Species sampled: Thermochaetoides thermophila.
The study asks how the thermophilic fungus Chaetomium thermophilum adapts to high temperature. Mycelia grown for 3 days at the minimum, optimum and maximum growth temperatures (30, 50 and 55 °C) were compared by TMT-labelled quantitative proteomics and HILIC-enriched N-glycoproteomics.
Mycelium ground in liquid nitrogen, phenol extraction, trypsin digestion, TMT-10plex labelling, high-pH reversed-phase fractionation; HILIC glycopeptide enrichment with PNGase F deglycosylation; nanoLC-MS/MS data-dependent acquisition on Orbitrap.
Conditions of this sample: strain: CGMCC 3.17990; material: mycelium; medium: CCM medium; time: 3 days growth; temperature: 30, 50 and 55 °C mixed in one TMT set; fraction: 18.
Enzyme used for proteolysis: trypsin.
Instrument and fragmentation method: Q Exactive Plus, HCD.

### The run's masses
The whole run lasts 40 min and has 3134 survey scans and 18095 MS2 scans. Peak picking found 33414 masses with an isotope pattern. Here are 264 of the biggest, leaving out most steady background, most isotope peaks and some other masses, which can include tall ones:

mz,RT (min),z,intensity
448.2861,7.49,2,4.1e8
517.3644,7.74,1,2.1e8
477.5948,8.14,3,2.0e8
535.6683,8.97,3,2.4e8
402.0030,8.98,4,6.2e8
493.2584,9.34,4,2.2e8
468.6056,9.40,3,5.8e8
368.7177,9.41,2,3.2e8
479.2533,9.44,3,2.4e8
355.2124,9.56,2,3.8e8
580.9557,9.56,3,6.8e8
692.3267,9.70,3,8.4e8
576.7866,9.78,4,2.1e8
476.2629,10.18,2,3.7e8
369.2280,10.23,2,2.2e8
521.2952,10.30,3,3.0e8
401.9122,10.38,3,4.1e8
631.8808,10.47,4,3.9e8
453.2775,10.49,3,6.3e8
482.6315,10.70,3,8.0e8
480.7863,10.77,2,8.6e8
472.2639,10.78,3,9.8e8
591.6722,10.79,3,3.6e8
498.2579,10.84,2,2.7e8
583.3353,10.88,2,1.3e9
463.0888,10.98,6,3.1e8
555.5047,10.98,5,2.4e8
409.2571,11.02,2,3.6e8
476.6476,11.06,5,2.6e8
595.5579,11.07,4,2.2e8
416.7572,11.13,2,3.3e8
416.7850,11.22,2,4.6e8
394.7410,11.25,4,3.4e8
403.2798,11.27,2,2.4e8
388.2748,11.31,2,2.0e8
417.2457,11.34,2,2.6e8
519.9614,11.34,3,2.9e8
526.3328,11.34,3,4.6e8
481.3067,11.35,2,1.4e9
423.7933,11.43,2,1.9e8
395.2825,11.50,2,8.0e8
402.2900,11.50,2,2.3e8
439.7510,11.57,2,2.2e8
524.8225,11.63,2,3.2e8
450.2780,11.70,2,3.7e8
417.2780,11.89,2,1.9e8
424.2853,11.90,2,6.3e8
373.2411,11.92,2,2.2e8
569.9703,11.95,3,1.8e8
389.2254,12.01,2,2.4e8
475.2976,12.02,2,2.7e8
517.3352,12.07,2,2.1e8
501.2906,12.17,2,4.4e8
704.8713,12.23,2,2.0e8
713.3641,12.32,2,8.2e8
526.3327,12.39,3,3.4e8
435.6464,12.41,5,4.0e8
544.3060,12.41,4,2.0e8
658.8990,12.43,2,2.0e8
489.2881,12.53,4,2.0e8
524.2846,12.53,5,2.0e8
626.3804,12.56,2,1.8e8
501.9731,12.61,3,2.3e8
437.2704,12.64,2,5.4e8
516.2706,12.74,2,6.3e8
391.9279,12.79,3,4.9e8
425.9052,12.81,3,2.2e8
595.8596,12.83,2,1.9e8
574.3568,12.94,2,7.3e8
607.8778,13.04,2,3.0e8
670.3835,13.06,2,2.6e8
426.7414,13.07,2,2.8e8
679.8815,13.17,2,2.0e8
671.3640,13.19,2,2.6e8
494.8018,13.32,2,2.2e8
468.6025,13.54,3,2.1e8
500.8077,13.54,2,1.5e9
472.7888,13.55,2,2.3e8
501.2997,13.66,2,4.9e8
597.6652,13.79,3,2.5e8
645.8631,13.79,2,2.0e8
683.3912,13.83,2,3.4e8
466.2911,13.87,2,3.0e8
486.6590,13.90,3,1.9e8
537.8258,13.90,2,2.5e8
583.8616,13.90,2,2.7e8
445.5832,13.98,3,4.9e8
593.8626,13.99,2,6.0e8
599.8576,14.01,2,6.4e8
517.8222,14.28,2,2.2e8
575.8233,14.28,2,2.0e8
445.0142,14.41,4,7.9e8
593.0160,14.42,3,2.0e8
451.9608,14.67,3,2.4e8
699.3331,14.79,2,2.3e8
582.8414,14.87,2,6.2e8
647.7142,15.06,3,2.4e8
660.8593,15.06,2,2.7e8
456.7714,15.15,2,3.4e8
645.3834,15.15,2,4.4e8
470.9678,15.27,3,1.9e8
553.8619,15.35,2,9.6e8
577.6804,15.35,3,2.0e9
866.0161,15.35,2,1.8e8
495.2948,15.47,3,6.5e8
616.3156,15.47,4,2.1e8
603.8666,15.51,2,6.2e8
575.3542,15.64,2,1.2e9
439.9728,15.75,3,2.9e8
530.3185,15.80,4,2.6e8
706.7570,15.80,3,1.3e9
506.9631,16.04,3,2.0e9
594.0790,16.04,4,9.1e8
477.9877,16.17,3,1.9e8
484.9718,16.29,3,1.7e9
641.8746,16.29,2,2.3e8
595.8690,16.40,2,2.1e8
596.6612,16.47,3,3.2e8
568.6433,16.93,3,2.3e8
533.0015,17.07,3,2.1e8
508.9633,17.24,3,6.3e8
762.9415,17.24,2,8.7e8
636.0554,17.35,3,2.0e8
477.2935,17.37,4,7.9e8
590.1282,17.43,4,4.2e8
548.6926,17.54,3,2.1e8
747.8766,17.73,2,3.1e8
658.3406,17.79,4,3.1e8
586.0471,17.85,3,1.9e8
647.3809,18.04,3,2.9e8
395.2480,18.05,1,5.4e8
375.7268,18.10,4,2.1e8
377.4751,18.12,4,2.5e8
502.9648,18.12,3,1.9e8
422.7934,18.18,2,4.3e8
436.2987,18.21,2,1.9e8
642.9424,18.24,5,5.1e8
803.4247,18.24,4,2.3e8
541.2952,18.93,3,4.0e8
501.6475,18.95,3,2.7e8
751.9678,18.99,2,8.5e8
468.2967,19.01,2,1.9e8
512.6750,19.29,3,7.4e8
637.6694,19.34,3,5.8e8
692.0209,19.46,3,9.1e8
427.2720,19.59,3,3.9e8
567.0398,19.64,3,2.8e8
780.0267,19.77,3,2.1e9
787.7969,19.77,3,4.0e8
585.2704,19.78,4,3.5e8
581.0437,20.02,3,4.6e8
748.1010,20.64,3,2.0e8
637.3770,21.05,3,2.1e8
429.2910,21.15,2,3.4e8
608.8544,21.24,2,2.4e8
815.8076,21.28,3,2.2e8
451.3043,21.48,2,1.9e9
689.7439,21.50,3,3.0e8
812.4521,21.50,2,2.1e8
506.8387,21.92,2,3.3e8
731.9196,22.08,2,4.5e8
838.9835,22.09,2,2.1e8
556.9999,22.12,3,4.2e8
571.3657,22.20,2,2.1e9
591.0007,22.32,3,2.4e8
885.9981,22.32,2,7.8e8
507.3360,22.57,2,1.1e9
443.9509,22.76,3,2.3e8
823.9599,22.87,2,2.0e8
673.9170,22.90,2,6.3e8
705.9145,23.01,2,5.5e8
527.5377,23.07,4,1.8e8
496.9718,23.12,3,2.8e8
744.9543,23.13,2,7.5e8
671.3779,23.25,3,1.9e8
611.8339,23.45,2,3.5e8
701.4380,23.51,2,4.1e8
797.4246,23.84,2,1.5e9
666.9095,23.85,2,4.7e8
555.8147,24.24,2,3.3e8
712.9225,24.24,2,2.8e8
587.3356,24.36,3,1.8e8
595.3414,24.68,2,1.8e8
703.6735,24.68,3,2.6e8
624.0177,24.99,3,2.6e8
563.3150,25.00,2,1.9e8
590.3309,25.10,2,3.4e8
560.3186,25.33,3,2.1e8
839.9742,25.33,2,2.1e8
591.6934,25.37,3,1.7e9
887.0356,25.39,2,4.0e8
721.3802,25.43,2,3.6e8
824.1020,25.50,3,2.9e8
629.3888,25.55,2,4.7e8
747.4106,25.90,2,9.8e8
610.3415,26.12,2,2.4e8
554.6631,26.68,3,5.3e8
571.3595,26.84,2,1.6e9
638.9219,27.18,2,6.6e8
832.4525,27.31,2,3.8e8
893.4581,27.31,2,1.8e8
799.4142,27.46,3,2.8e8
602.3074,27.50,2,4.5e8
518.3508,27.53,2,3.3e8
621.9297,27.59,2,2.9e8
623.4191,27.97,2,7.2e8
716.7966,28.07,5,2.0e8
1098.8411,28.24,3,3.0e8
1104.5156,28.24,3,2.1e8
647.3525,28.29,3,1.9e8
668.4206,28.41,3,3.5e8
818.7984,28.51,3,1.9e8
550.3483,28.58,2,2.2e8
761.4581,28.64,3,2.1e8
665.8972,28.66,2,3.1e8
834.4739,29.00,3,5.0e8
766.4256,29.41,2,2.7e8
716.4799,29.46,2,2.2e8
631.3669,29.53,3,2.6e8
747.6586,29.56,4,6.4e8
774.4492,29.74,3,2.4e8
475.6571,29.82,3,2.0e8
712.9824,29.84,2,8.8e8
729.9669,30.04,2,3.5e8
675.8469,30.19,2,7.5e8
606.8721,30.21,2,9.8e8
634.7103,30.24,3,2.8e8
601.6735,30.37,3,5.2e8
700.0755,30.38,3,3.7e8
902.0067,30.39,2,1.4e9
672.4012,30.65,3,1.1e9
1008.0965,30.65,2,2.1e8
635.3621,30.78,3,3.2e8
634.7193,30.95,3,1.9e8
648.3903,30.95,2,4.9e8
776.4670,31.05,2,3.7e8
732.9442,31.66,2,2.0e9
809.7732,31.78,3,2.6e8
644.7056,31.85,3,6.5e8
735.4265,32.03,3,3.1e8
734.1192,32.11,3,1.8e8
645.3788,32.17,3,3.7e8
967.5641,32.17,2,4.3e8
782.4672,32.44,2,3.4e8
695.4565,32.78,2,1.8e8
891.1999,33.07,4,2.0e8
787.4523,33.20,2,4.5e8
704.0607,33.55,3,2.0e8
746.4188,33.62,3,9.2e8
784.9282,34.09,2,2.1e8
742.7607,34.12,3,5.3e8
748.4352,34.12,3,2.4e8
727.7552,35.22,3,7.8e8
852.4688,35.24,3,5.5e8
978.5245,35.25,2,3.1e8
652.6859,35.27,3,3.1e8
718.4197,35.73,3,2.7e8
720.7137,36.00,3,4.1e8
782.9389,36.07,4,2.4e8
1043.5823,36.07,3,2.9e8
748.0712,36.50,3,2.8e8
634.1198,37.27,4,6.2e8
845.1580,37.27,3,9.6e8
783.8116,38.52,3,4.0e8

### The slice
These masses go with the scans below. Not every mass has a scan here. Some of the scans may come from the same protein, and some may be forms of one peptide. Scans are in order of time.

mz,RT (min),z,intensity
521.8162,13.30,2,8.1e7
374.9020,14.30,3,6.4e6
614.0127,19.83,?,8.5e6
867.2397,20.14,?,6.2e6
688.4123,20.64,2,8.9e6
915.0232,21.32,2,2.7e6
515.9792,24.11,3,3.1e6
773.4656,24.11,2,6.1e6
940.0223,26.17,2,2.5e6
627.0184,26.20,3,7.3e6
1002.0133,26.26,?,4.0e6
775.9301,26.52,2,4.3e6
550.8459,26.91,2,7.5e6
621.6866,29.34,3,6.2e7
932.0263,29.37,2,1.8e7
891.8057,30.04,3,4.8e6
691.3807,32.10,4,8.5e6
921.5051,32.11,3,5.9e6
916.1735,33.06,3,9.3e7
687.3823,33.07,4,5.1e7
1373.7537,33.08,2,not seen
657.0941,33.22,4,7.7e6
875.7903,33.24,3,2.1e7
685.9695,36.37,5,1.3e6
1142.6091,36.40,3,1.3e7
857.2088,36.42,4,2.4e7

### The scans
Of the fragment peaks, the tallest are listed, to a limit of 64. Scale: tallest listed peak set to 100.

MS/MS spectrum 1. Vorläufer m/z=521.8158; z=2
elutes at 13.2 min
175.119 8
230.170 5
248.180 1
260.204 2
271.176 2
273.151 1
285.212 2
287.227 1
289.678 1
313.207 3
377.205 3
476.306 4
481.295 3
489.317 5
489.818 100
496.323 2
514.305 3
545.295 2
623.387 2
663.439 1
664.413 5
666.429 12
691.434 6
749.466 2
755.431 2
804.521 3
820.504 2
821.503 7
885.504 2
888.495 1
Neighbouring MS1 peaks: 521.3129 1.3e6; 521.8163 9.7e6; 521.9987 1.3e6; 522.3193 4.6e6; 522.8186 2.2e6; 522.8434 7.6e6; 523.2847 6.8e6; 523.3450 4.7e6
Sequence: [+229.1629]-M[+15.9949]PAPIIR [near certain, 99%]
Protein: fumarate hydratase (CTHT_0012530, G0S168, Chaetomium thermophilum)
Interpreted peaks: 175.119 (y1); 230.170 (tag ion); 271.176 (y2-NH3); 377.205 (b1); 481.295 (b3-CH4SO); 489.818 (precursor-CH4SO++); 545.295 (b3); 666.429 (y6); 691.434 (b5-CH4SO); 755.431 (b5); 804.521 (b6-CH4SO)

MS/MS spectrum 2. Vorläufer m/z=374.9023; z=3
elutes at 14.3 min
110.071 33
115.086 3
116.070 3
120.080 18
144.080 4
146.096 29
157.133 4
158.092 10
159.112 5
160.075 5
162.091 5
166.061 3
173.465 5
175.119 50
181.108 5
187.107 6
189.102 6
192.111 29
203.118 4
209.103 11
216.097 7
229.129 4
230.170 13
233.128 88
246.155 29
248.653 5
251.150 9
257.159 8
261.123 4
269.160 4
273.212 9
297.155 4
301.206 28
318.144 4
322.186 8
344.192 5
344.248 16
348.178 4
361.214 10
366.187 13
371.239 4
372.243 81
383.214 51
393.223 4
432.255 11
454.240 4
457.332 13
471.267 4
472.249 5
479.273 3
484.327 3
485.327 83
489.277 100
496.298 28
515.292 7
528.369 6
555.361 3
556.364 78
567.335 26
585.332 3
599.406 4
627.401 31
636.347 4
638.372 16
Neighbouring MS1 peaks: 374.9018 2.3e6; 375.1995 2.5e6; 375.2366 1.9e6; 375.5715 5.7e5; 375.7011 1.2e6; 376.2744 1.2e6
Sequence: [+229.1629]-AALAALHAR [near certain, 99%]
Protein: Conserved oligomeric Golgi complex subunit 4 (CTHT_0056620, G0SCB4, Chaetomium thermophilum)
Interpreted peaks: 110.071 (imm(H)); 158.092 (y1-NH3); 175.119 (y1); 181.108 (HA-CO internal); 192.111 (y3++); 209.103 (HA internal); 229.129 (y2-NH3); 230.170 (tag ion); 246.155 (y2); 248.653 (y4++); 251.150 (LH internal); 273.212 (a1); 301.206 (b1); 322.186 (ALH internal); 344.248 (a2); 366.187 (y3-NH3); 372.243 (b2); 383.214 (y3); 393.223 (AALH internal); 457.332 (a3); 479.273 (y4-NH3); 485.327 (b3); 496.298 (y4); 528.369 (a4); 556.364 (b4); 567.335 (y5); 599.406 (a5); 627.401 (b5); 638.372 (y6)

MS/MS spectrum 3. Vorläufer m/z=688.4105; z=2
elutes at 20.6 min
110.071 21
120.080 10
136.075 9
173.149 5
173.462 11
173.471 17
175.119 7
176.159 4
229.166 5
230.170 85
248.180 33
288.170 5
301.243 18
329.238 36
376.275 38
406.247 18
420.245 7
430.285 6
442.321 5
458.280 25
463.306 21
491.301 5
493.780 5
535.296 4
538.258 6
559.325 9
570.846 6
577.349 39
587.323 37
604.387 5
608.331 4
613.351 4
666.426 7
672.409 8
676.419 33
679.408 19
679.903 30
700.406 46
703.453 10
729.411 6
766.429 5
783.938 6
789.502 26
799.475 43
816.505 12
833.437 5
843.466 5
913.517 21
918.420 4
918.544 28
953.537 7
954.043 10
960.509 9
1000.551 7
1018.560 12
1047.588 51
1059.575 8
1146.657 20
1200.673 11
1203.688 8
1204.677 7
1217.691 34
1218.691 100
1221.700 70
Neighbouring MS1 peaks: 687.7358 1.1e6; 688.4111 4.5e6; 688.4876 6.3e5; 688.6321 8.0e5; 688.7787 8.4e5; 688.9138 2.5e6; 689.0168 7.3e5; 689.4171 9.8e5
Sequence: [+229.1629]-VEELVNSK[+229.1629] [near certain, 99%]
Protein: Putative acetoacetyl-CoA protein (CTHT_0029310, G0S843, Chaetomium thermophilum)
Interpreted peaks: 230.170 (tag ion); 301.243 (a1); 329.238 (b1); 376.275 (y1); 430.285 (a2); 458.280 (b2); 463.306 (y2); 559.325 (a3); 577.349 (y3); 587.323 (b3); 672.409 (a4); 676.419 (y4); 679.408 (precursor-H2O++); 679.903 (precursor-NH3++); 700.406 (b4); 789.502 (y5); 799.475 (b5); 913.517 (b6); 918.544 (y6); 1000.551 (b7); 1047.588 (y7)

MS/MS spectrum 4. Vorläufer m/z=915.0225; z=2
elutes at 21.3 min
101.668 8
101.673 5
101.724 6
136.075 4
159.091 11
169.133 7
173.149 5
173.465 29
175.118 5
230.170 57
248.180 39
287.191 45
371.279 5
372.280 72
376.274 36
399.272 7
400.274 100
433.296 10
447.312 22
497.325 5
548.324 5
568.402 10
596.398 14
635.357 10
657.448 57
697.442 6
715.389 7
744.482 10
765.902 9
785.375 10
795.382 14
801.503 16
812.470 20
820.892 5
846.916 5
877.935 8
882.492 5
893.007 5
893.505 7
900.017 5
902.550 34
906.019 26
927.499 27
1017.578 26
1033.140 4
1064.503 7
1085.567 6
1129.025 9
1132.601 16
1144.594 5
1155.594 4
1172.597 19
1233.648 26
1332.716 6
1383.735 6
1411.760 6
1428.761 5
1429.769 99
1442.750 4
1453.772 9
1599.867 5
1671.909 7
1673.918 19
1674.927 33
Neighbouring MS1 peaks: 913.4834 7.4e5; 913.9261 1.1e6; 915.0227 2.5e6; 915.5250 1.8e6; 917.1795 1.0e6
Sequence: [+229.1629]-GIPVTDDTGSPLAK[+229.1629] [near certain, 99%]
Protein: D-arabinose 1-dehydrogenase [NAD(P)+]-like protein (CTHT_0046510, G0S9N3, Chaetomium thermophilum)
Interpreted peaks: 230.170 (tag ion); 287.191 (b1); 372.280 (a2); 376.274 (y1); 400.274 (b2); 447.312 (y2); 497.325 (b3); 568.402 (a4); 596.398 (b4); 657.448 (y4); 697.442 (b5); 715.389 (y12++); 744.482 (y5); 801.503 (y6); 812.470 (b6); 902.550 (y7); 906.019 (precursor-H2O++); 927.499 (b7); 1017.578 (y8); 1085.567 (b9); 1132.601 (y9); 1172.597 (b10); 1233.648 (y10); 1332.716 (y11); 1411.760 (y12-H2O); 1429.769 (y12); 1453.772 (b13)

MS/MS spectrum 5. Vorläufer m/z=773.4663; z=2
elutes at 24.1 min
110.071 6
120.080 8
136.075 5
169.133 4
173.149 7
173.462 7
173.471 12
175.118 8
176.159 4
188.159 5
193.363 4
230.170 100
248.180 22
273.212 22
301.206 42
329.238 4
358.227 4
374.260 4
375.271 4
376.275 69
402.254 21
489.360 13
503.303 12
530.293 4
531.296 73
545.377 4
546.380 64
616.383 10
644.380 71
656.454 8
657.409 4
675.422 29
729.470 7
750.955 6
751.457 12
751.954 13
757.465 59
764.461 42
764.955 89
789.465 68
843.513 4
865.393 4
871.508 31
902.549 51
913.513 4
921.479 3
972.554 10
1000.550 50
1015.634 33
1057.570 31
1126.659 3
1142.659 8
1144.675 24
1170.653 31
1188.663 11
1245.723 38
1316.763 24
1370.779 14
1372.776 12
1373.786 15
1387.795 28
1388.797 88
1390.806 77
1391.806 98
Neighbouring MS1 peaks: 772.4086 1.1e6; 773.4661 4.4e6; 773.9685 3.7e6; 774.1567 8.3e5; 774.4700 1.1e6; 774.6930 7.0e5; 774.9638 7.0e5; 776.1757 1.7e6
Sequence: [+229.1629]-ATELLNEGLK[+229.1629] [near certain, 99%]
Protein: Conserved oligomeric Golgi complex subunit 4 (CTHT_0056620, G0SCB4, Chaetomium thermophilum)
Interpreted peaks: 230.170 (tag ion); 273.212 (a1); 301.206 (b1); 374.260 (a2); 376.275 (y1); 402.254 (b2); 489.360 (y2); 503.303 (a3); 531.296 (b3); 546.380 (y3); 616.383 (a4); 644.380 (b4); 657.409 (y4-H2O); 675.422 (y4); 729.470 (a5); 757.465 (b5); 764.461 (precursor-H2O++); 764.955 (precursor-NH3++); 789.465 (y5); 843.513 (a6); 871.508 (b6); 902.549 (y6); 972.554 (a7); 1000.550 (b7); 1015.634 (y7); 1057.570 (b8); 1126.659 (y8-H2O); 1142.659 (a9); 1144.675 (y8); 1170.653 (b9); 1245.723 (y9)

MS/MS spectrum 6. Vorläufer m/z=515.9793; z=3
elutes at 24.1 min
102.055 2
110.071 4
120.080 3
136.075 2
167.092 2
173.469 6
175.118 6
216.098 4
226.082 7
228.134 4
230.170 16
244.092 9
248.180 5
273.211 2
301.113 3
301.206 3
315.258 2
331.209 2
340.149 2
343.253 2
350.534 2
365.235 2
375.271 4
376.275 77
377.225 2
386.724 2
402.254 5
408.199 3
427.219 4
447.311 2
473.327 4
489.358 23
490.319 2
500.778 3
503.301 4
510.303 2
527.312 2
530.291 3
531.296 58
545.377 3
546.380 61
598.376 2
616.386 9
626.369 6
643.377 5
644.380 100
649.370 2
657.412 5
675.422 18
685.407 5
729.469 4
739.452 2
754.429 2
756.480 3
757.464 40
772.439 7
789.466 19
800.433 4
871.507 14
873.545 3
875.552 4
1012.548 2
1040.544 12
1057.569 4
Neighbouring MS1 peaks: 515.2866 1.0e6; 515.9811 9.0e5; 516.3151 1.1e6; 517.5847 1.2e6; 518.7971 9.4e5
The same neutral mass as scan 5, in a different charge state and at about the same time. The peaks in common include that scan's b5, b6, b8, y1, y2, y3, y4 and y5.
Sequence: [+229.1629]-ATELLNEGLK[+229.1629] [near certain, 99%]
Protein: Conserved oligomeric Golgi complex subunit 4 (CTHT_0056620, G0SCB4, Chaetomium thermophilum)
Interpreted peaks: 102.055 (imm(E)); 216.098 (NE-CO internal); 226.082 (NE-H2O internal); 228.134 (LN internal); 230.170 (tag ion); 244.092 (NE internal); 273.211 (a1); 301.113 (NEG internal); 301.206 (b1); 376.275 (y1); 386.724 (y5-NH3++); 402.254 (b2); 489.358 (y2); 503.301 (a3); 510.303 (precursor-NH3+++); 531.296 (b3); 546.380 (y3); 616.386 (a4); 626.369 (b4-H2O); 644.380 (b4); 657.412 (y4-H2O); 675.422 (y4); 729.469 (a5); 739.452 (b5-H2O); 757.464 (b5); 772.439 (y5-NH3); 789.466 (y5); 871.507 (b6); 1040.544 (b8-NH3); 1057.569 (b8)

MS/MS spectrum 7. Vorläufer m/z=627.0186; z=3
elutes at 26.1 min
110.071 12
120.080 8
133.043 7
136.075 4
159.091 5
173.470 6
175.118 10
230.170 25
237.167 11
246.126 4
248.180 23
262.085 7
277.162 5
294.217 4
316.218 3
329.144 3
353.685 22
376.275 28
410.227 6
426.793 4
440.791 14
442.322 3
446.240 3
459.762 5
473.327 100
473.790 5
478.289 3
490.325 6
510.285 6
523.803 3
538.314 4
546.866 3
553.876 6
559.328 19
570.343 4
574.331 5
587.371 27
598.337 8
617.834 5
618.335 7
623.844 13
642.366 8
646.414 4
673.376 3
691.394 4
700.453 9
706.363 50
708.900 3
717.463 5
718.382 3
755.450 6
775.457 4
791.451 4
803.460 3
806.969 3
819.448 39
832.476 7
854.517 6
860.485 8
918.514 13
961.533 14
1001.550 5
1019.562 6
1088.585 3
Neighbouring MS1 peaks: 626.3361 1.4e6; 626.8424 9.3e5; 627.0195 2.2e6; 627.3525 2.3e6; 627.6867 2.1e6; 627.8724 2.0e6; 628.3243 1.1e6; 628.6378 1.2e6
Sequence: [+229.1629]-ESLM[+15.9949]LVTC[+57.0215]LNPK[+229.1629] [near certain, 99%]
Protein: fumarate hydratase (CTHT_0012530, G0S168, Chaetomium thermophilum)
Interpreted peaks: 133.043 (imm(C(cam))); 230.170 (tag ion); 237.167 (y2++); 262.085 (TC[+57.0215] internal); 376.275 (y1); 446.240 (b2); 473.327 (y2); 559.328 (b3); 570.343 (y3-NH3); 587.371 (y3); 642.366 (b4-CH4SO); 700.453 (y4); 706.363 (b4); 755.450 (b5-CH4SO); 791.451 (a5); 819.448 (b5); 854.517 (b6-CH4SO); 860.485 (y5); 918.514 (b6); 961.533 (y6); 1001.550 (b7-H2O); 1019.562 (b7)

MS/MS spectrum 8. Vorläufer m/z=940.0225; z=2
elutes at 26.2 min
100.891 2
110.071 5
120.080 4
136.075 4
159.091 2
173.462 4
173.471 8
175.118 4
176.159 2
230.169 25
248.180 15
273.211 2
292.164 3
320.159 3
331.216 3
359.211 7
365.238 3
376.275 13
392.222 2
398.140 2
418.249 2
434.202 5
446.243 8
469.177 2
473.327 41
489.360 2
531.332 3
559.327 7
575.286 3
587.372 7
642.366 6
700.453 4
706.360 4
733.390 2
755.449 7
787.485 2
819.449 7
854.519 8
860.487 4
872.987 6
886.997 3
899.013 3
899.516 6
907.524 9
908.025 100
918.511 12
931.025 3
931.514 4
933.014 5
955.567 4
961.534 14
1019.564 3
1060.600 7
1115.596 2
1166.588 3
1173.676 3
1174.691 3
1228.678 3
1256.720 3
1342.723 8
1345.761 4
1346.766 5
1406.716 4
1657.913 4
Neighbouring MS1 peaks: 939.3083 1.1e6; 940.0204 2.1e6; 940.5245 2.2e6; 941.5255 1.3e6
The same neutral mass as scan 7, at another charge and at about the same time. Shared peaks include scan 7's b6, b7, y1, y2, y3, y4, y5 and y6.
Sequence: [+229.1629]-ESLM[+15.9949]LVTC[+57.0215]LNPK[+229.1629] [near certain, 99%]
Protein: fumarate hydratase (CTHT_0012530, G0S168, Chaetomium thermophilum)
Interpreted peaks: 230.169 (tag ion); 331.216 (a1); 359.211 (b1); 376.275 (y1); 418.249 (a2); 446.243 (b2); 473.327 (y2); 531.332 (a3); 559.327 (b3); 587.372 (y3); 642.366 (b4-CH4SO); 700.453 (y4); 706.360 (b4); 755.449 (b5-CH4SO); 819.449 (b5); 854.519 (b6-CH4SO); 860.487 (y5); 908.025 (precursor-CH4SO++); 918.511 (b6); 931.025 (precursor-H2O++); 931.514 (precursor-NH3++); 955.567 (b7-CH4SO); 961.534 (y6); 1019.564 (b7); 1060.600 (y7); 1115.596 (b8-CH4SO); 1173.676 (y8); 1228.678 (b9-CH4SO); 1256.720 (y9-CH4SO); 1342.723 (b10-CH4SO); 1406.716 (b10)

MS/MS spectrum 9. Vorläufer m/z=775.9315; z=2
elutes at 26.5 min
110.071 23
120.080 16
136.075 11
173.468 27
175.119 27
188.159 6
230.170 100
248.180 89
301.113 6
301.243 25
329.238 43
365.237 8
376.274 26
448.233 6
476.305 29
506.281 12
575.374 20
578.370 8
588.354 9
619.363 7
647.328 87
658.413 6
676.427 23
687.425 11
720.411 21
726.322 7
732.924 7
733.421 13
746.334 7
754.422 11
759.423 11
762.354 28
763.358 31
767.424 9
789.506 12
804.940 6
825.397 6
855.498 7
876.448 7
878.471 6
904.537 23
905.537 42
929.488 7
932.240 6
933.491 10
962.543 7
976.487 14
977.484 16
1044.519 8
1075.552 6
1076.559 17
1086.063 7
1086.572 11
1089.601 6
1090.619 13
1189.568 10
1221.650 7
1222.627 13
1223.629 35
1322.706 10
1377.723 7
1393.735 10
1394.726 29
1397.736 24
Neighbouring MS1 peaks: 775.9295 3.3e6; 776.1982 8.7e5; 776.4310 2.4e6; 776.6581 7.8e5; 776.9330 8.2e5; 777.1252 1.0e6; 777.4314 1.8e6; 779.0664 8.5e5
Sequence: [+229.1629]-VFVTIN[+0.9840]GQMVGR [near certain, 99%]
Protein: Bromo domain-containing protein (CTHT_0058510, G0SCV5, Chaetomium thermophilum)
Interpreted peaks: 120.080 (imm(F)); 175.119 (y1); 230.170 (tag ion); 301.113 (N[+0.9840]GQ internal); 301.243 (a1); 329.238 (b1); 476.305 (b2); 575.374 (b3); 647.328 (y6); 658.413 (b4-H2O); 676.427 (b4); 762.354 (y7); 767.424 (precursor-NH3++); 789.506 (b5); 904.537 (b6); 976.487 (y9); 977.484 (y9 13C); 1075.552 (y10); 1222.627 (y11)

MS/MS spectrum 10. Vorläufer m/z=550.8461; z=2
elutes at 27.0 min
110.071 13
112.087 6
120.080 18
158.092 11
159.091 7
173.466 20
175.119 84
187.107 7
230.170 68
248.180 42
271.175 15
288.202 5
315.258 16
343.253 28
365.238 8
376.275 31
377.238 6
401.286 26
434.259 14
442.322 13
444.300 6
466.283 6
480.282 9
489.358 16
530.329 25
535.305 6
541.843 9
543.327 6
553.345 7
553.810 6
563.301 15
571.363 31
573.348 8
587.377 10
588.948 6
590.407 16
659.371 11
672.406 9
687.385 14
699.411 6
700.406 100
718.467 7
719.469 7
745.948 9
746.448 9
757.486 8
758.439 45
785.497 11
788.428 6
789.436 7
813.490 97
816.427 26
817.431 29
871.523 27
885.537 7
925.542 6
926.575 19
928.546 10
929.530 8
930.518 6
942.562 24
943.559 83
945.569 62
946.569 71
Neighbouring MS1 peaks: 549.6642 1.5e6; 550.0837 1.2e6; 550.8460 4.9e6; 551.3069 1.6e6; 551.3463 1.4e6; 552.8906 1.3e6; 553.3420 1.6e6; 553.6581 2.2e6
Sequence: [+229.1629]-IVEELIR [near certain, 99%]
Protein: Bromo domain-containing protein (CTHT_0058510, G0SCV5, Chaetomium thermophilum)
Interpreted peaks: 112.087 (imm(R-NH3)); 158.092 (y1-NH3); 175.119 (y1); 230.170 (tag ion); 271.175 (y2-NH3); 288.202 (y2); 315.258 (a1); 343.253 (b1); 401.286 (y3); 442.322 (b2); 530.329 (y4); 541.843 (precursor-H2O++); 571.363 (b3); 659.371 (y5); 700.406 (b4); 758.439 (y6); 785.497 (a5); 813.490 (b5); 926.575 (b6)

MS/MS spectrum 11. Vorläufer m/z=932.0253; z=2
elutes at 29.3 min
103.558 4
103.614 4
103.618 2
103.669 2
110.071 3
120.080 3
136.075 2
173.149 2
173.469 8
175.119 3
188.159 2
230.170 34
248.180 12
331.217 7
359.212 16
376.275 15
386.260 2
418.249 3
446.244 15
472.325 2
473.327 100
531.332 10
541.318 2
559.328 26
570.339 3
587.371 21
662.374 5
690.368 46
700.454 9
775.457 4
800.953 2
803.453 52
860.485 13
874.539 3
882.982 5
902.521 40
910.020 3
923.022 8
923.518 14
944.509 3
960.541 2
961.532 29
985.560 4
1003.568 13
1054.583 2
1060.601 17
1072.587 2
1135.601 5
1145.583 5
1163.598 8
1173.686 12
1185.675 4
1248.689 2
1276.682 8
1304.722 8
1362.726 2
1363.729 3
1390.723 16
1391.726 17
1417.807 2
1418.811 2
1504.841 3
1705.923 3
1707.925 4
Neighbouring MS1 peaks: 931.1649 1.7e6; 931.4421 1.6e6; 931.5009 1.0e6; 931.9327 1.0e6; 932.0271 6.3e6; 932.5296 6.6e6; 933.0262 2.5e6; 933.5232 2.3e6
Against scan 8, this peptide measures about 15.99 Da lighter. The peaks in common include that scan's y1, y2, y3, y4, y5, y6, y7 and y8. Shifted by that mass: that scan's b4 to 690.368, b5 to 803.453, b6 to 902.521, b7 to 1003.568, b10 to 1390.723.
Sequence: [+229.1629]-ESLMLVTC[+57.0215]LNPK[+229.1629] [near certain, 99%]
Protein: fumarate hydratase (CTHT_0012530, G0S168, Chaetomium thermophilum)
Interpreted peaks: 230.170 (tag ion); 331.217 (a1); 359.212 (b1); 376.275 (y1); 418.249 (a2); 446.244 (b2); 473.327 (y2); 531.332 (a3); 541.318 (b3-H2O); 559.328 (b3); 570.339 (y3-NH3); 587.371 (y3); 662.374 (a4); 690.368 (b4); 700.454 (y4); 775.457 (a5); 803.453 (b5); 860.485 (y5); 902.521 (b6); 923.022 (precursor-H2O++); 923.518 (precursor-NH3++); 944.509 (y6-NH3); 961.532 (y6); 985.560 (b7-H2O); 1003.568 (b7); 1060.601 (y7); 1135.601 (a8); 1145.583 (b8-H2O); 1163.598 (b8); 1173.686 (y8); 1248.689 (a9); 1276.682 (b9); 1304.722 (y9); 1362.726 (a10); 1363.729 (a10 13C); 1390.723 (b10); 1391.726 (b10 13C); 1417.807 (y10); 1418.811 (y10 13C); 1504.841 (y11)

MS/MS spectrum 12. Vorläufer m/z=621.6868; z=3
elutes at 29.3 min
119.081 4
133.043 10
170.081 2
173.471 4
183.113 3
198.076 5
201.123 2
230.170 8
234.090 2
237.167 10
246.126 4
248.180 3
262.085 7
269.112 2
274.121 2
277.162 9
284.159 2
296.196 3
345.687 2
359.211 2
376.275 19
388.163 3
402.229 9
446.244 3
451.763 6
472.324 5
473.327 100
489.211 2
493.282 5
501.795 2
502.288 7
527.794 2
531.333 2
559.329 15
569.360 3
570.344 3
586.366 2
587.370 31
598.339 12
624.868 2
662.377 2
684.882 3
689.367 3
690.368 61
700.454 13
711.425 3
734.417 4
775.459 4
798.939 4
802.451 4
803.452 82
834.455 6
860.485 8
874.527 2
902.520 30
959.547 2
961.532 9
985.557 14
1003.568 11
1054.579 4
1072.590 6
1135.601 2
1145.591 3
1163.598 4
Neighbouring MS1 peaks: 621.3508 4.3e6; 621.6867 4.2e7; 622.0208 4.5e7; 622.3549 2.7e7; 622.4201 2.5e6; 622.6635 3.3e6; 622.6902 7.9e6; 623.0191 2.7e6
The same neutral mass as scan 11, at another charge and at about the same time. The peaks in common include that scan's b7, b8, y1, y2, y3, y4, y5 and y6.
Sequence: [+229.1629]-ESLMLVTC[+57.0215]LNPK[+229.1629] [near certain, 99%]
Protein: fumarate hydratase (CTHT_0012530, G0S168, Chaetomium thermophilum)
Interpreted peaks: 133.043 (imm(C(cam))); 183.113 (SL-H2O internal); 201.123 (SL internal); 230.170 (tag ion); 234.090 (TC[+57.0215]-CO internal); 237.167 (y2++); 246.126 (C[+57.0215]L-CO internal); 262.085 (TC[+57.0215] internal); 274.121 (C[+57.0215]L internal); 359.211 (b1); 376.275 (y1); 388.163 (C[+57.0215]LN internal); 446.244 (b2); 473.327 (y2); 489.211 (TC[+57.0215]LN internal); 502.288 (y11+++); 531.333 (a3); 559.329 (b3); 569.360 (y3-H2O); 570.344 (y3-NH3); 587.370 (y3); 662.377 (a4); 690.368 (b4); 700.454 (y4); 775.459 (a5); 803.452 (b5); 860.485 (y5); 874.527 (a6); 902.520 (b6); 961.532 (y6); 985.557 (b7-H2O); 1003.568 (b7); 1135.601 (a8); 1145.591 (b8-H2O); 1163.598 (b8)

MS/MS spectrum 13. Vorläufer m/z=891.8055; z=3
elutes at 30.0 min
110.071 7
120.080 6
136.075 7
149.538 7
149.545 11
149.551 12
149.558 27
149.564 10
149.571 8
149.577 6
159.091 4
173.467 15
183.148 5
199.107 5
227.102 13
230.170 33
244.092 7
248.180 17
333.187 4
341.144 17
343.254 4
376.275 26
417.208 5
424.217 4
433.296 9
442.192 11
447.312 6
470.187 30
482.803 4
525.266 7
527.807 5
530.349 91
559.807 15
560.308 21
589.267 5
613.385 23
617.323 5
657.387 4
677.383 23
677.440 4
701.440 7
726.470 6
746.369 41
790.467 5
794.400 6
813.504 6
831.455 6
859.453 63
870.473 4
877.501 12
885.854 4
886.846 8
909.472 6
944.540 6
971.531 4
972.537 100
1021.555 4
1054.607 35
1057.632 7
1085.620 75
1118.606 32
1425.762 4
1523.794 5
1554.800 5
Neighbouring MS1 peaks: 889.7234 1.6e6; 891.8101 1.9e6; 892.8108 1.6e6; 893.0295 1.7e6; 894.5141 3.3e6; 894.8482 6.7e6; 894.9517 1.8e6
Sequence: [+229.1629]-C[+57.0215]GLGELLLPENEPGSSIM[+15.9949]PGK[+229.1629] selected as M+1 [near certain, 99%]
Protein: fumarate hydratase (CTHT_0012530, G0S168, Chaetomium thermophilum)
Interpreted peaks: 199.107 (PE-CO internal); 227.102 (PE internal); 230.170 (tag ion); 244.092 (EN internal); 341.144 (PEN internal); 376.275 (y1); 433.296 (y2); 470.187 (PENE internal); 527.807 (y9-CH4SO++); 530.349 (y3); 559.807 (y9++); 560.308 (b3); 589.267 (PGSSIM[+15.9949] internal); 613.385 (y4-CH4SO); 617.323 (b4); 677.383 (y4); 726.470 (y5-CH4SO); 746.369 (b5); 790.467 (y5); 794.400 (y13++); 813.504 (y6-CH4SO); 831.455 (a6); 859.453 (b6); 877.501 (y6); 944.540 (a7); 972.537 (b7); 1021.555 (y8); 1054.607 (y9-CH4SO); 1057.632 (a8); 1085.620 (b8); 1118.606 (y9); 1425.762 (b11); 1523.794 (y13-CH4SO); 1554.800 (b12)

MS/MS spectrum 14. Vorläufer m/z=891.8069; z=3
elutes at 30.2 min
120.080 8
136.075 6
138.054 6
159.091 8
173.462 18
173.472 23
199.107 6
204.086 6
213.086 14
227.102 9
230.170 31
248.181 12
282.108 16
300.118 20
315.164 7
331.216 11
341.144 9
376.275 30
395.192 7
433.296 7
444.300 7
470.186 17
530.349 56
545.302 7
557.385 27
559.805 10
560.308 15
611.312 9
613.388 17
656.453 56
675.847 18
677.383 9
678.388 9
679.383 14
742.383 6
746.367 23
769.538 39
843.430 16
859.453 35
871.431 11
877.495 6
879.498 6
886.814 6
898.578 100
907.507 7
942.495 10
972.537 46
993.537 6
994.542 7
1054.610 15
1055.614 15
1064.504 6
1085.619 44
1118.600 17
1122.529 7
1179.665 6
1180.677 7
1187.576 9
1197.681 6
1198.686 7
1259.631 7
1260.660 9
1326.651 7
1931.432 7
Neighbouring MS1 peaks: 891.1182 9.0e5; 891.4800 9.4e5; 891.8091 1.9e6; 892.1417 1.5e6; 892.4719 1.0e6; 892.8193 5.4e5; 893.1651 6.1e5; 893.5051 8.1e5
Sequence: [+229.1629]-C[+57.0215]GLGELLLPENEPGSSIM[+15.9949]PGK[+229.1629] selected as M+1 [near certain, 98%]
Protein: fumarate hydratase (CTHT_0012530, G0S168, Chaetomium thermophilum)
Interpreted peaks: 230.170 (tag ion); 341.144 (PEN internal); 376.275 (y1); 433.296 (y2); 470.186 (PENE internal); 530.349 (y3); 559.805 (y9++); 560.308 (b3); 613.388 (y4-CH4SO); 677.383 (y4); 678.388 (y4 13C); 746.367 (b5); 859.453 (b6); 877.495 (y6); 972.537 (b7); 1054.610 (y9-CH4SO); 1055.614 (y9-CH4SO 13C); 1085.619 (b8); 1118.600 (y9)

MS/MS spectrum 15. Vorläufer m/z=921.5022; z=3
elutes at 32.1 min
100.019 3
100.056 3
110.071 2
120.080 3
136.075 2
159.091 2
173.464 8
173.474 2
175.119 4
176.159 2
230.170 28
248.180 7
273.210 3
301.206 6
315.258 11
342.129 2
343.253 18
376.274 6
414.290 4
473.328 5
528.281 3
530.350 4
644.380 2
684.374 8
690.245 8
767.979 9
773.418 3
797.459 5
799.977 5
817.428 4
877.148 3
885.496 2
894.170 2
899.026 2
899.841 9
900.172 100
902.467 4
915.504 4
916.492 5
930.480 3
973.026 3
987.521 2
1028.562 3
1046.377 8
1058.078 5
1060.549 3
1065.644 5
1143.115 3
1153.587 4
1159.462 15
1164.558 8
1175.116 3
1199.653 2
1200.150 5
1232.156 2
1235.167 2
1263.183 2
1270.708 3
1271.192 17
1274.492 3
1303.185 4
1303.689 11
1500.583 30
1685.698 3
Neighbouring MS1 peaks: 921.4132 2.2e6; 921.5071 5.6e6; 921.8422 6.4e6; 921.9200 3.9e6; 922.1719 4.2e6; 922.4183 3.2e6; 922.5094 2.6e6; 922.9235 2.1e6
Sequence: [+229.1629]-ALTEEEFDTLVRPELM[+15.9949]IGPK[+229.1629] [near certain, 99%]
Protein: fumarate hydratase (CTHT_0012530, G0S168, Chaetomium thermophilum)
Interpreted peaks: 120.080 (imm(F)); 230.170 (tag ion); 273.210 (a1); 301.206 (b1); 376.274 (y1); 414.290 (b2); 473.328 (y2); 530.350 (y3); 644.380 (b4); 767.979 (y12-CH4SO++); 773.418 (b5); 799.977 (y12++); 817.428 (b12++); 900.172 (precursor-CH4SO+++); 902.467 (b6); 915.504 (precursor-H2O+++); 930.480 (b14++); 1060.549 (b16++); 1065.644 (y8-CH4SO); 1143.115 (y18-CH4SO++); 1164.558 (b8); 1175.116 (y18++)

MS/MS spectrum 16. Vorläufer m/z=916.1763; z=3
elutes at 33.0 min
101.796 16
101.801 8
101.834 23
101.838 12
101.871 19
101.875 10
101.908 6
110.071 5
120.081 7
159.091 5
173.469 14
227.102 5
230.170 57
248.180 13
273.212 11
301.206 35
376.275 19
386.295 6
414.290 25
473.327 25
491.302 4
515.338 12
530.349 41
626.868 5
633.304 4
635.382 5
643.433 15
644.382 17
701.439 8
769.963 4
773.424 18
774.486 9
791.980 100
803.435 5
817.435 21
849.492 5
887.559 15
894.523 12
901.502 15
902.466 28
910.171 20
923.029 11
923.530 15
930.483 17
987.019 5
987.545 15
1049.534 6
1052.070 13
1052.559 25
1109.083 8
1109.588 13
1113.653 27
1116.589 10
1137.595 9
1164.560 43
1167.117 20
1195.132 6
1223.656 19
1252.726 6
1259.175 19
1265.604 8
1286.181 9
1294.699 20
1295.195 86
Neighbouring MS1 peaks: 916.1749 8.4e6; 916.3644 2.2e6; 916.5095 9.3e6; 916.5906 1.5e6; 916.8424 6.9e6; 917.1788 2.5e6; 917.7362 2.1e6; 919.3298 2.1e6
Compared with scan 15, the neutral mass is about 15.98 Da lighter. The peaks in common include scan 15's b5, b6, b8, b12++, b14++, y1, y2 and y3. Shifted by that mass, divided by the ion's charge: scan 15's y12++ to 791.980, y18++ to 1167.117.
Sequence: [+229.1629]-ALTEEEFDTLVRPELMIGPK[+229.1629] [near certain, 99%]
Protein: fumarate hydratase (CTHT_0012530, G0S168, Chaetomium thermophilum)
Interpreted peaks: 120.081 (imm(F)); 227.102 (PE internal); 230.170 (tag ion); 273.212 (a1); 301.206 (b1); 376.275 (y1); 386.295 (a2); 414.290 (b2); 473.327 (y2); 515.338 (b3); 530.349 (y3); 626.868 (y9-NH3++); 635.382 (y9++); 643.433 (y4); 644.382 (b4); 773.424 (b5); 791.980 (y12++); 817.435 (b12++); 849.492 (y13++); 887.559 (y6); 902.466 (b6); 910.171 (precursor-H2O+++); 923.029 (y14++); 923.530 (y14++ 13C); 930.483 (b14++); 987.019 (b15++); 987.545 (y15++); 1049.534 (b7); 1052.070 (y16++); 1109.083 (b17++); 1109.588 (b17++ 13C); 1113.653 (y8); 1116.589 (y17++); 1137.595 (b18++); 1164.560 (b8); 1167.117 (y18++); 1223.656 (y19++); 1252.726 (y9-NH3); 1265.604 (b9)

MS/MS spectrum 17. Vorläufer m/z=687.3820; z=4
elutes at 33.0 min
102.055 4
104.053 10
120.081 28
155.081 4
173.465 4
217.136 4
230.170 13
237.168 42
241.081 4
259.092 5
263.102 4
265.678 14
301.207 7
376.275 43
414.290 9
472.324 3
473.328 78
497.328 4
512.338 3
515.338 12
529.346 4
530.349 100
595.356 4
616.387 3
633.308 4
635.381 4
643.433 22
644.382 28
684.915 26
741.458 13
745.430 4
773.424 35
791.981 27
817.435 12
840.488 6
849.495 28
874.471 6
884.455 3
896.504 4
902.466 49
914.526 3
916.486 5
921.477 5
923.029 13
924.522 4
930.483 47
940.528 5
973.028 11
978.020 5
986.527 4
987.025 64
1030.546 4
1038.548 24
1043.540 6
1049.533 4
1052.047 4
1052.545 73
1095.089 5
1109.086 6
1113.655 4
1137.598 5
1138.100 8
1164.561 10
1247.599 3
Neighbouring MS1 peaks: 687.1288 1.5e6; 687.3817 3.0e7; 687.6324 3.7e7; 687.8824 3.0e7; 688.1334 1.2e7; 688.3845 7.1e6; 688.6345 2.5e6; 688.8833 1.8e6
Same neutral mass as scan 16, in a different charge state and at about the same time. Recurring here: that scan's y2, y3, y4, y8, y9++, y12++, y13++ and y14++.
Sequence: [+229.1629]-ALTEEEFDTLVRPELMIGPK[+229.1629] [near certain, 99%]
Protein: fumarate hydratase (CTHT_0012530, G0S168, Chaetomium thermophilum)
Interpreted peaks: 102.055 (imm(E)); 104.053 (imm(M)); 120.081 (imm(F)); 155.081 (GP internal); 230.170 (tag ion); 237.168 (y2++); 241.081 (EE-H2O internal); 259.092 (EE internal); 263.102 (FD internal); 265.678 (y3++); 301.207 (b1); 376.275 (y1); 414.290 (b2); 473.328 (y2); 497.328 (b3-H2O); 512.338 (y3-H2O); 515.338 (b3); 530.349 (y3); 616.387 (a4); 635.381 (y9++); 643.433 (y4); 644.382 (b4); 684.915 (y10++); 741.458 (y11++); 745.430 (a5); 773.424 (b5); 791.981 (y12++); 817.435 (b12++); 840.488 (y13-H2O++); 849.495 (y13++); 874.471 (a6); 884.455 (b6-H2O); 902.466 (b6); 921.477 (b14-H2O++); 923.029 (y14++); 930.483 (b14++); 978.020 (b15-H2O++); 987.025 (b15++); 1043.540 (b16-H2O++); 1049.533 (b7); 1052.545 (b16++); 1109.086 (b17++); 1113.655 (y8); 1137.598 (b18++); 1138.100 (b18++ 13C); 1164.561 (b8); 1247.599 (b9-H2O)

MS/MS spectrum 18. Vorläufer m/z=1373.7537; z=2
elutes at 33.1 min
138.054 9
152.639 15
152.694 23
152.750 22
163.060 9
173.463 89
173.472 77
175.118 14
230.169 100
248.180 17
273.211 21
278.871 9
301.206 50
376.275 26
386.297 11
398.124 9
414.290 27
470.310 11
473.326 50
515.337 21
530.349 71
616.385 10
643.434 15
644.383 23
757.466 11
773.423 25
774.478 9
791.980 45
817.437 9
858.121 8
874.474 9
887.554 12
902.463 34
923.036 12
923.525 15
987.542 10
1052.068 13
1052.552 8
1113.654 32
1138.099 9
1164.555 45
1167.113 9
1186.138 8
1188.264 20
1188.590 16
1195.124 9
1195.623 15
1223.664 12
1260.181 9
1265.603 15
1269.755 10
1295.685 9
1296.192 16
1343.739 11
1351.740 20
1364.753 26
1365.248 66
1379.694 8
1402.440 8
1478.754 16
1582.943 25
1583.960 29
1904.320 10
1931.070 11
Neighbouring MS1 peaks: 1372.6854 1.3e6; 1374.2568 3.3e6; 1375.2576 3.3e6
Same neutral mass as scan 17, at another charge and at about the same time. Recurring here: scan 17's b16++, y1, y2, y3, y4, y8, y12++ and y14++.
Sequence: [+229.1629]-ALTEEEFDTLVRPELMIGPK[+229.1629] [near certain, 99%]
Protein: fumarate hydratase (CTHT_0012530, G0S168, Chaetomium thermophilum)
Interpreted peaks: 230.169 (tag ion); 273.211 (a1); 301.206 (b1); 376.275 (y1); 386.297 (a2); 414.290 (b2); 470.310 (TLVR internal); 473.326 (y2); 515.337 (b3); 530.349 (y3); 616.385 (a4); 643.434 (y4); 644.383 (b4); 773.423 (b5); 774.478 (y5); 791.980 (y12++); 817.437 (b12++); 874.474 (a6); 887.554 (y6); 902.463 (b6); 923.036 (y14++); 987.542 (y15++); 1052.068 (y16++); 1052.552 (b16++); 1113.654 (y8); 1164.555 (b8); 1167.113 (y18++); 1186.138 (b19++); 1223.664 (y19++); 1265.603 (b9); 1269.755 (y9); 1364.753 (precursor-H2O++); 1365.248 (precursor-NH3++); 1582.943 (y12)

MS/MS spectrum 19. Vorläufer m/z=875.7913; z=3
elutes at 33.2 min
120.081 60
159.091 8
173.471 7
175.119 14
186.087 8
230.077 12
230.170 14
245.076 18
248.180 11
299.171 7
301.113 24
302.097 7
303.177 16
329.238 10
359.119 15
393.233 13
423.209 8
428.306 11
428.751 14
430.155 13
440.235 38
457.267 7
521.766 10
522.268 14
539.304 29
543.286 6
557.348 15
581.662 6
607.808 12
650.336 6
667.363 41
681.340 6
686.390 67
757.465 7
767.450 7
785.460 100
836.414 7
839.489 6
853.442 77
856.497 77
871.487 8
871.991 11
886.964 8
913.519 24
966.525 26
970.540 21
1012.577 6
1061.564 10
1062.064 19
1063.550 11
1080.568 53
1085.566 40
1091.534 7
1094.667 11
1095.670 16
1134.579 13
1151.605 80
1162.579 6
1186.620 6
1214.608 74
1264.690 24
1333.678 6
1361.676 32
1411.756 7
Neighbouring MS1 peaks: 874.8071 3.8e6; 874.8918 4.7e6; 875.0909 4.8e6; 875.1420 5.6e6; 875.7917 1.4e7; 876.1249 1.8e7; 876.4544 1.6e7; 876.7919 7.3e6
Sequence: [+229.1629]-VVEEVAGGDEFIANLWQVHQR [near certain, 99%]
Protein: Glutathione synthetase (CTHT_0023990, G0S540, Chaetomium thermophilum)
Interpreted peaks: 120.081 (imm(F)); 159.091 (imm(W)); 175.119 (y1); 186.087 (AN internal); 230.077 (GGD internal); 230.170 (tag ion); 245.076 (DE internal); 299.171 (IAN internal); 301.113 (AGGD internal); 302.097 (GDE internal); 303.177 (y2); 329.238 (b1); 359.119 (GGDE internal); 423.209 (y3-NH3); 428.306 (b2); 440.235 (y3); 539.304 (y4); 557.348 (b3); 650.336 (y5-NH3); 667.363 (y5); 686.390 (b4); 757.465 (a5); 767.450 (b5-H2O); 785.460 (b5); 836.414 (y6-NH3); 853.442 (y6); 856.497 (b6); 913.519 (b7); 966.525 (y7); 970.540 (b8); 1063.550 (y8-NH3); 1080.568 (y8); 1085.566 (b9); 1134.579 (y9-NH3); 1151.605 (y9); 1186.620 (a10); 1214.608 (b10); 1264.690 (y10); 1333.678 (a11); 1361.676 (b11); 1411.756 (y11)

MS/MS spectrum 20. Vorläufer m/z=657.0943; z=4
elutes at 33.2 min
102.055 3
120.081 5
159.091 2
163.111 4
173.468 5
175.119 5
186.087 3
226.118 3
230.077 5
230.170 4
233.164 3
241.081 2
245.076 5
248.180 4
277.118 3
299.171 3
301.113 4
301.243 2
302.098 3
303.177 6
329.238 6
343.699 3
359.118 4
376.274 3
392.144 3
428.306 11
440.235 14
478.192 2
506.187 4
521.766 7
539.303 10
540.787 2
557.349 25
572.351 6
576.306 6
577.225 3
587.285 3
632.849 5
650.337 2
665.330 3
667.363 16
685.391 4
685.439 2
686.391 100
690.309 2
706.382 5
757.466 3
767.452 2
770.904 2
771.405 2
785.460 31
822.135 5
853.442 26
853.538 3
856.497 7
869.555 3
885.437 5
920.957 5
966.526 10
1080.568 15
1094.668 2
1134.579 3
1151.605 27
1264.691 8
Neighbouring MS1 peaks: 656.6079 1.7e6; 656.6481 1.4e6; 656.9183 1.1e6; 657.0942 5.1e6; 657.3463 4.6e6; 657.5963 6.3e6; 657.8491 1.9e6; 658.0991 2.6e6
Same neutral mass as scan 19, at another charge and at about the same time. Recurring here: scan 19's y3, y4, y5, y6, y7, y8, y9 and y10.
Sequence: [+229.1629]-VVEEVAGGDEFIANLWQVHQR [near certain, 99%]
Protein: Glutathione synthetase (CTHT_0023990, G0S540, Chaetomium thermophilum)
Interpreted peaks: 102.055 (imm(E)); 120.081 (imm(F)); 159.091 (imm(W)); 175.119 (y1); 186.087 (AN internal); 230.077 (GGD internal); 230.170 (tag ion); 245.076 (DE internal); 277.118 (EF internal); 299.171 (IAN internal); 301.113 (AGGD internal); 301.243 (a1); 302.098 (GDE internal); 303.177 (y2); 329.238 (b1); 359.118 (GGDE internal); 392.144 (DEF internal); 428.306 (b2); 440.235 (y3); 539.303 (y4); 540.787 (y8++); 557.349 (b3); 576.306 (y9++); 632.849 (y10++); 650.337 (y5-NH3); 667.363 (y5); 686.391 (b4); 706.382 (y11++); 757.466 (a5); 767.452 (b5-H2O); 770.904 (y12++); 771.405 (y12++ 13C); 785.460 (b5); 853.442 (y6); 856.497 (b6); 885.437 (y15++); 920.957 (y16++); 966.526 (y7); 1080.568 (y8); 1134.579 (y9-NH3); 1151.605 (y9); 1264.691 (y10)

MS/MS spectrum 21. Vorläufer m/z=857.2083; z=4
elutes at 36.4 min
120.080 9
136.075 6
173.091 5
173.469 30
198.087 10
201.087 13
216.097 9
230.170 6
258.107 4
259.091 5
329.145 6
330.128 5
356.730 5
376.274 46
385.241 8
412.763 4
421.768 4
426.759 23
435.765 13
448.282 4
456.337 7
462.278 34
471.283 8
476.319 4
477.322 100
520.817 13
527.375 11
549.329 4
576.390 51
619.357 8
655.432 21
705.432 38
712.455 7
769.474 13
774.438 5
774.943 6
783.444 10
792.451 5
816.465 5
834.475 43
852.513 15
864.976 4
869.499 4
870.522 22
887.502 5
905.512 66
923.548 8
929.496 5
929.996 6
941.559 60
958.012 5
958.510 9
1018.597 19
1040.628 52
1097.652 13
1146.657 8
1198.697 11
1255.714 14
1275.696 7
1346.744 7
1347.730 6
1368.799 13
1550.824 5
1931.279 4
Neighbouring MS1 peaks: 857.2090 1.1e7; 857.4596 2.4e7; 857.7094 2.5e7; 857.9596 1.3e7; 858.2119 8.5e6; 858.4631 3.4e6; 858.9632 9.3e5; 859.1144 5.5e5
Sequence: [+229.1629]-LLAQGGTAVGTGINTYEGFAEQIAEEVTK[+229.1629] [near certain, 99%]
Protein: fumarate hydratase (CTHT_0012530, G0S168, Chaetomium thermophilum)
Interpreted peaks: 120.080 (imm(F)); 136.075 (imm(Y)); 173.091 (TA internal); 198.087 (NT-H2O internal); 201.087 (AE internal); 216.097 (NT internal); 230.170 (tag ion); 258.107 (EQ internal); 259.091 (EE internal); 329.145 (AEQ internal); 330.128 (AEE internal); 376.274 (y1); 456.337 (b2); 477.322 (y2); 527.375 (b3); 576.390 (y3); 655.432 (b4); 705.432 (y4); 712.455 (b5); 769.474 (b6); 816.465 (y5-H2O); 834.475 (y5); 852.513 (b7-H2O); 870.522 (b7); 887.502 (y6-H2O); 905.512 (y6); 923.548 (b8-H2O); 941.559 (b8); 1018.597 (y7); 1040.628 (b9); 1097.652 (b10); 1146.657 (y8); 1198.697 (b11); 1255.714 (b12); 1275.696 (y9); 1346.744 (y10); 1368.799 (b13); 1550.824 (y12)

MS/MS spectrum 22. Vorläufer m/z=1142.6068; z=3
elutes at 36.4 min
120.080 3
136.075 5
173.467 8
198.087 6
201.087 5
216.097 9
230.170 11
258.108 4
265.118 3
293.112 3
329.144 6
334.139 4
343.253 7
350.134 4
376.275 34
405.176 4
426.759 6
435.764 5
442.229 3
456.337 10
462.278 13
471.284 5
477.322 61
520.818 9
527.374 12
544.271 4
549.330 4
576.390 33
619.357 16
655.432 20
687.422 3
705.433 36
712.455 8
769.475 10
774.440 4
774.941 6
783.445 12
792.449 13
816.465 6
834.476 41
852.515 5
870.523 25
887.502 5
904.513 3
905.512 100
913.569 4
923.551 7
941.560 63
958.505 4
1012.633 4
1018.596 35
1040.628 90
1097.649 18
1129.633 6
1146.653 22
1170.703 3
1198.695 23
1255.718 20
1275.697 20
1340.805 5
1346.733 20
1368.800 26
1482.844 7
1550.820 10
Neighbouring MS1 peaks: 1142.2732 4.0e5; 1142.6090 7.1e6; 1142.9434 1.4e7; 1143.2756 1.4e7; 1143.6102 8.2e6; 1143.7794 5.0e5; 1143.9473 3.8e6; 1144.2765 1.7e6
Same neutral mass as scan 21, at another charge and at about the same time. The peaks in common include that scan's y4, y5, y6, y7, y8, y9, y10 and y12.
Sequence: [+229.1629]-LLAQGGTAVGTGINTYEGFAEQIAEEVTK[+229.1629] [near certain, 99%]
Protein: fumarate hydratase (CTHT_0012530, G0S168, Chaetomium thermophilum)
Interpreted peaks: 120.080 (imm(F)); 136.075 (imm(Y)); 198.087 (NT-H2O internal); 201.087 (AE internal); 216.097 (NT internal); 230.170 (tag ion); 258.108 (EQ internal); 265.118 (TY internal); 293.112 (YE internal); 329.144 (AEQ internal); 334.139 (EGF internal); 343.253 (b1); 350.134 (YEG internal); 376.275 (y1); 405.176 (EGFA internal); 442.229 (AEQI internal); 456.337 (b2); 477.322 (y2); 527.374 (b3); 576.390 (y3); 655.432 (b4); 687.422 (y4-H2O); 705.433 (y4); 712.455 (b5); 769.475 (b6); 816.465 (y5-H2O); 834.476 (y5); 852.515 (b7-H2O); 870.523 (b7); 887.502 (y6-H2O); 905.512 (y6); 913.569 (a8); 923.551 (b8-H2O); 941.560 (b8); 1012.633 (a9); 1018.596 (y7); 1040.628 (b9); 1097.649 (b10); 1129.633 (y8-NH3); 1146.653 (y8); 1170.703 (a11); 1198.695 (b11); 1255.718 (b12); 1275.697 (y9); 1340.805 (a13); 1346.733 (y10); 1368.800 (b13); 1482.844 (b14); 1550.820 (y12)

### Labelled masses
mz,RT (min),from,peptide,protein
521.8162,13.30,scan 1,[+229.1629]-M[+15.9949]PAPIIR,fumarate hydratase (G0S168)
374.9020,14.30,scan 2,[+229.1629]-AALAALHAR,Conserved oligomeric Golgi complex subunit 4 (G0SCB4)
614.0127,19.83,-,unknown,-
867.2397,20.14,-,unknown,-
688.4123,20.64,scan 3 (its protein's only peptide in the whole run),[+229.1629]-VEELVNSK[+229.1629],Putative acetoacetyl-CoA protein (G0S843) (rests on one peptide)
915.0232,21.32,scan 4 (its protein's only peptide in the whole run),[+229.1629]-GIPVTDDTGSPLAK[+229.1629],D-arabinose 1-dehydrogenase [NAD(P)+]-like protein (G0S9N3) (rests on one peptide)
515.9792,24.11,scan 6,[+229.1629]-ATELLNEGLK[+229.1629],Conserved oligomeric Golgi complex subunit 4 (G0SCB4)
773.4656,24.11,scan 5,[+229.1629]-ATELLNEGLK[+229.1629],Conserved oligomeric Golgi complex subunit 4 (G0SCB4)
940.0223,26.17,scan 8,[+229.1629]-ESLM[+15.9949]LVTC[+57.0215]LNPK[+229.1629],fumarate hydratase (G0S168)
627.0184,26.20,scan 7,[+229.1629]-ESLM[+15.9949]LVTC[+57.0215]LNPK[+229.1629],fumarate hydratase (G0S168)
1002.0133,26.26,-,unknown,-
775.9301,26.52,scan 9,[+229.1629]-VFVTIN[+0.9840]GQMVGR,Bromo domain-containing protein (G0SCV5)
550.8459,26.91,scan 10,[+229.1629]-IVEELIR,Bromo domain-containing protein (G0SCV5)
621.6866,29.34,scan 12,[+229.1629]-ESLMLVTC[+57.0215]LNPK[+229.1629],fumarate hydratase (G0S168)
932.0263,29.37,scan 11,[+229.1629]-ESLMLVTC[+57.0215]LNPK[+229.1629],fumarate hydratase (G0S168)
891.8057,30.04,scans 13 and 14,[+229.1629]-C[+57.0215]GLGELLLPENEPGSSIM[+15.9949]PGK[+229.1629] selected as M+1,fumarate hydratase (G0S168)
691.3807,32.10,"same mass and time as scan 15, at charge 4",[+229.1629]-ALTEEEFDTLVRPELM[+15.9949]IGPK[+229.1629],fumarate hydratase (G0S168)
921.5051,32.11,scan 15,[+229.1629]-ALTEEEFDTLVRPELM[+15.9949]IGPK[+229.1629],fumarate hydratase (G0S168)
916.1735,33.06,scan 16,[+229.1629]-ALTEEEFDTLVRPELMIGPK[+229.1629],fumarate hydratase (G0S168)
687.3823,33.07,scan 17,[+229.1629]-ALTEEEFDTLVRPELMIGPK[+229.1629],fumarate hydratase (G0S168)
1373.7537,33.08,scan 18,[+229.1629]-ALTEEEFDTLVRPELMIGPK[+229.1629],fumarate hydratase (G0S168)
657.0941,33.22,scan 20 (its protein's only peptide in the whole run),[+229.1629]-VVEEVAGGDEFIANLWQVHQR,Glutathione synthetase (G0S540) (rests on one peptide)
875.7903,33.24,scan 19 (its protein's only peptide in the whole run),[+229.1629]-VVEEVAGGDEFIANLWQVHQR,Glutathione synthetase (G0S540) (rests on one peptide)
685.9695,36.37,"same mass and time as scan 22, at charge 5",[+229.1629]-LLAQGGTAVGTGINTYEGFAEQIAEEVTK[+229.1629],fumarate hydratase (G0S168)
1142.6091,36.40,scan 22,[+229.1629]-LLAQGGTAVGTGINTYEGFAEQIAEEVTK[+229.1629],fumarate hydratase (G0S168)
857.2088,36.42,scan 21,[+229.1629]-LLAQGGTAVGTGINTYEGFAEQIAEEVTK[+229.1629],fumarate hydratase (G0S168)

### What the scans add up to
- Scans 1, 7, 8, 11, 12, 13, 14, 15, 16, 17, 18, 21 and 22: 5 peptides of fumarate hydratase (CTHT_0012530, G0S168, Chaetomium thermophilum). These scans cover residues 116-122, 301-329, 381-401, 481-492 and 521-540 of its 544 residues.
- Scans 2, 5 and 6: 2 peptides of Conserved oligomeric Golgi complex subunit 4 (CTHT_0056620, G0SCB4, Chaetomium thermophilum). These scans cover residues 27-35 and 618-627 of its 808 residues.
- Scans 9 and 10: 2 peptides of Bromo domain-containing protein (CTHT_0058510, G0SCV5, Chaetomium thermophilum). These scans cover residues 294-300 and 604-615 of its 679 residues.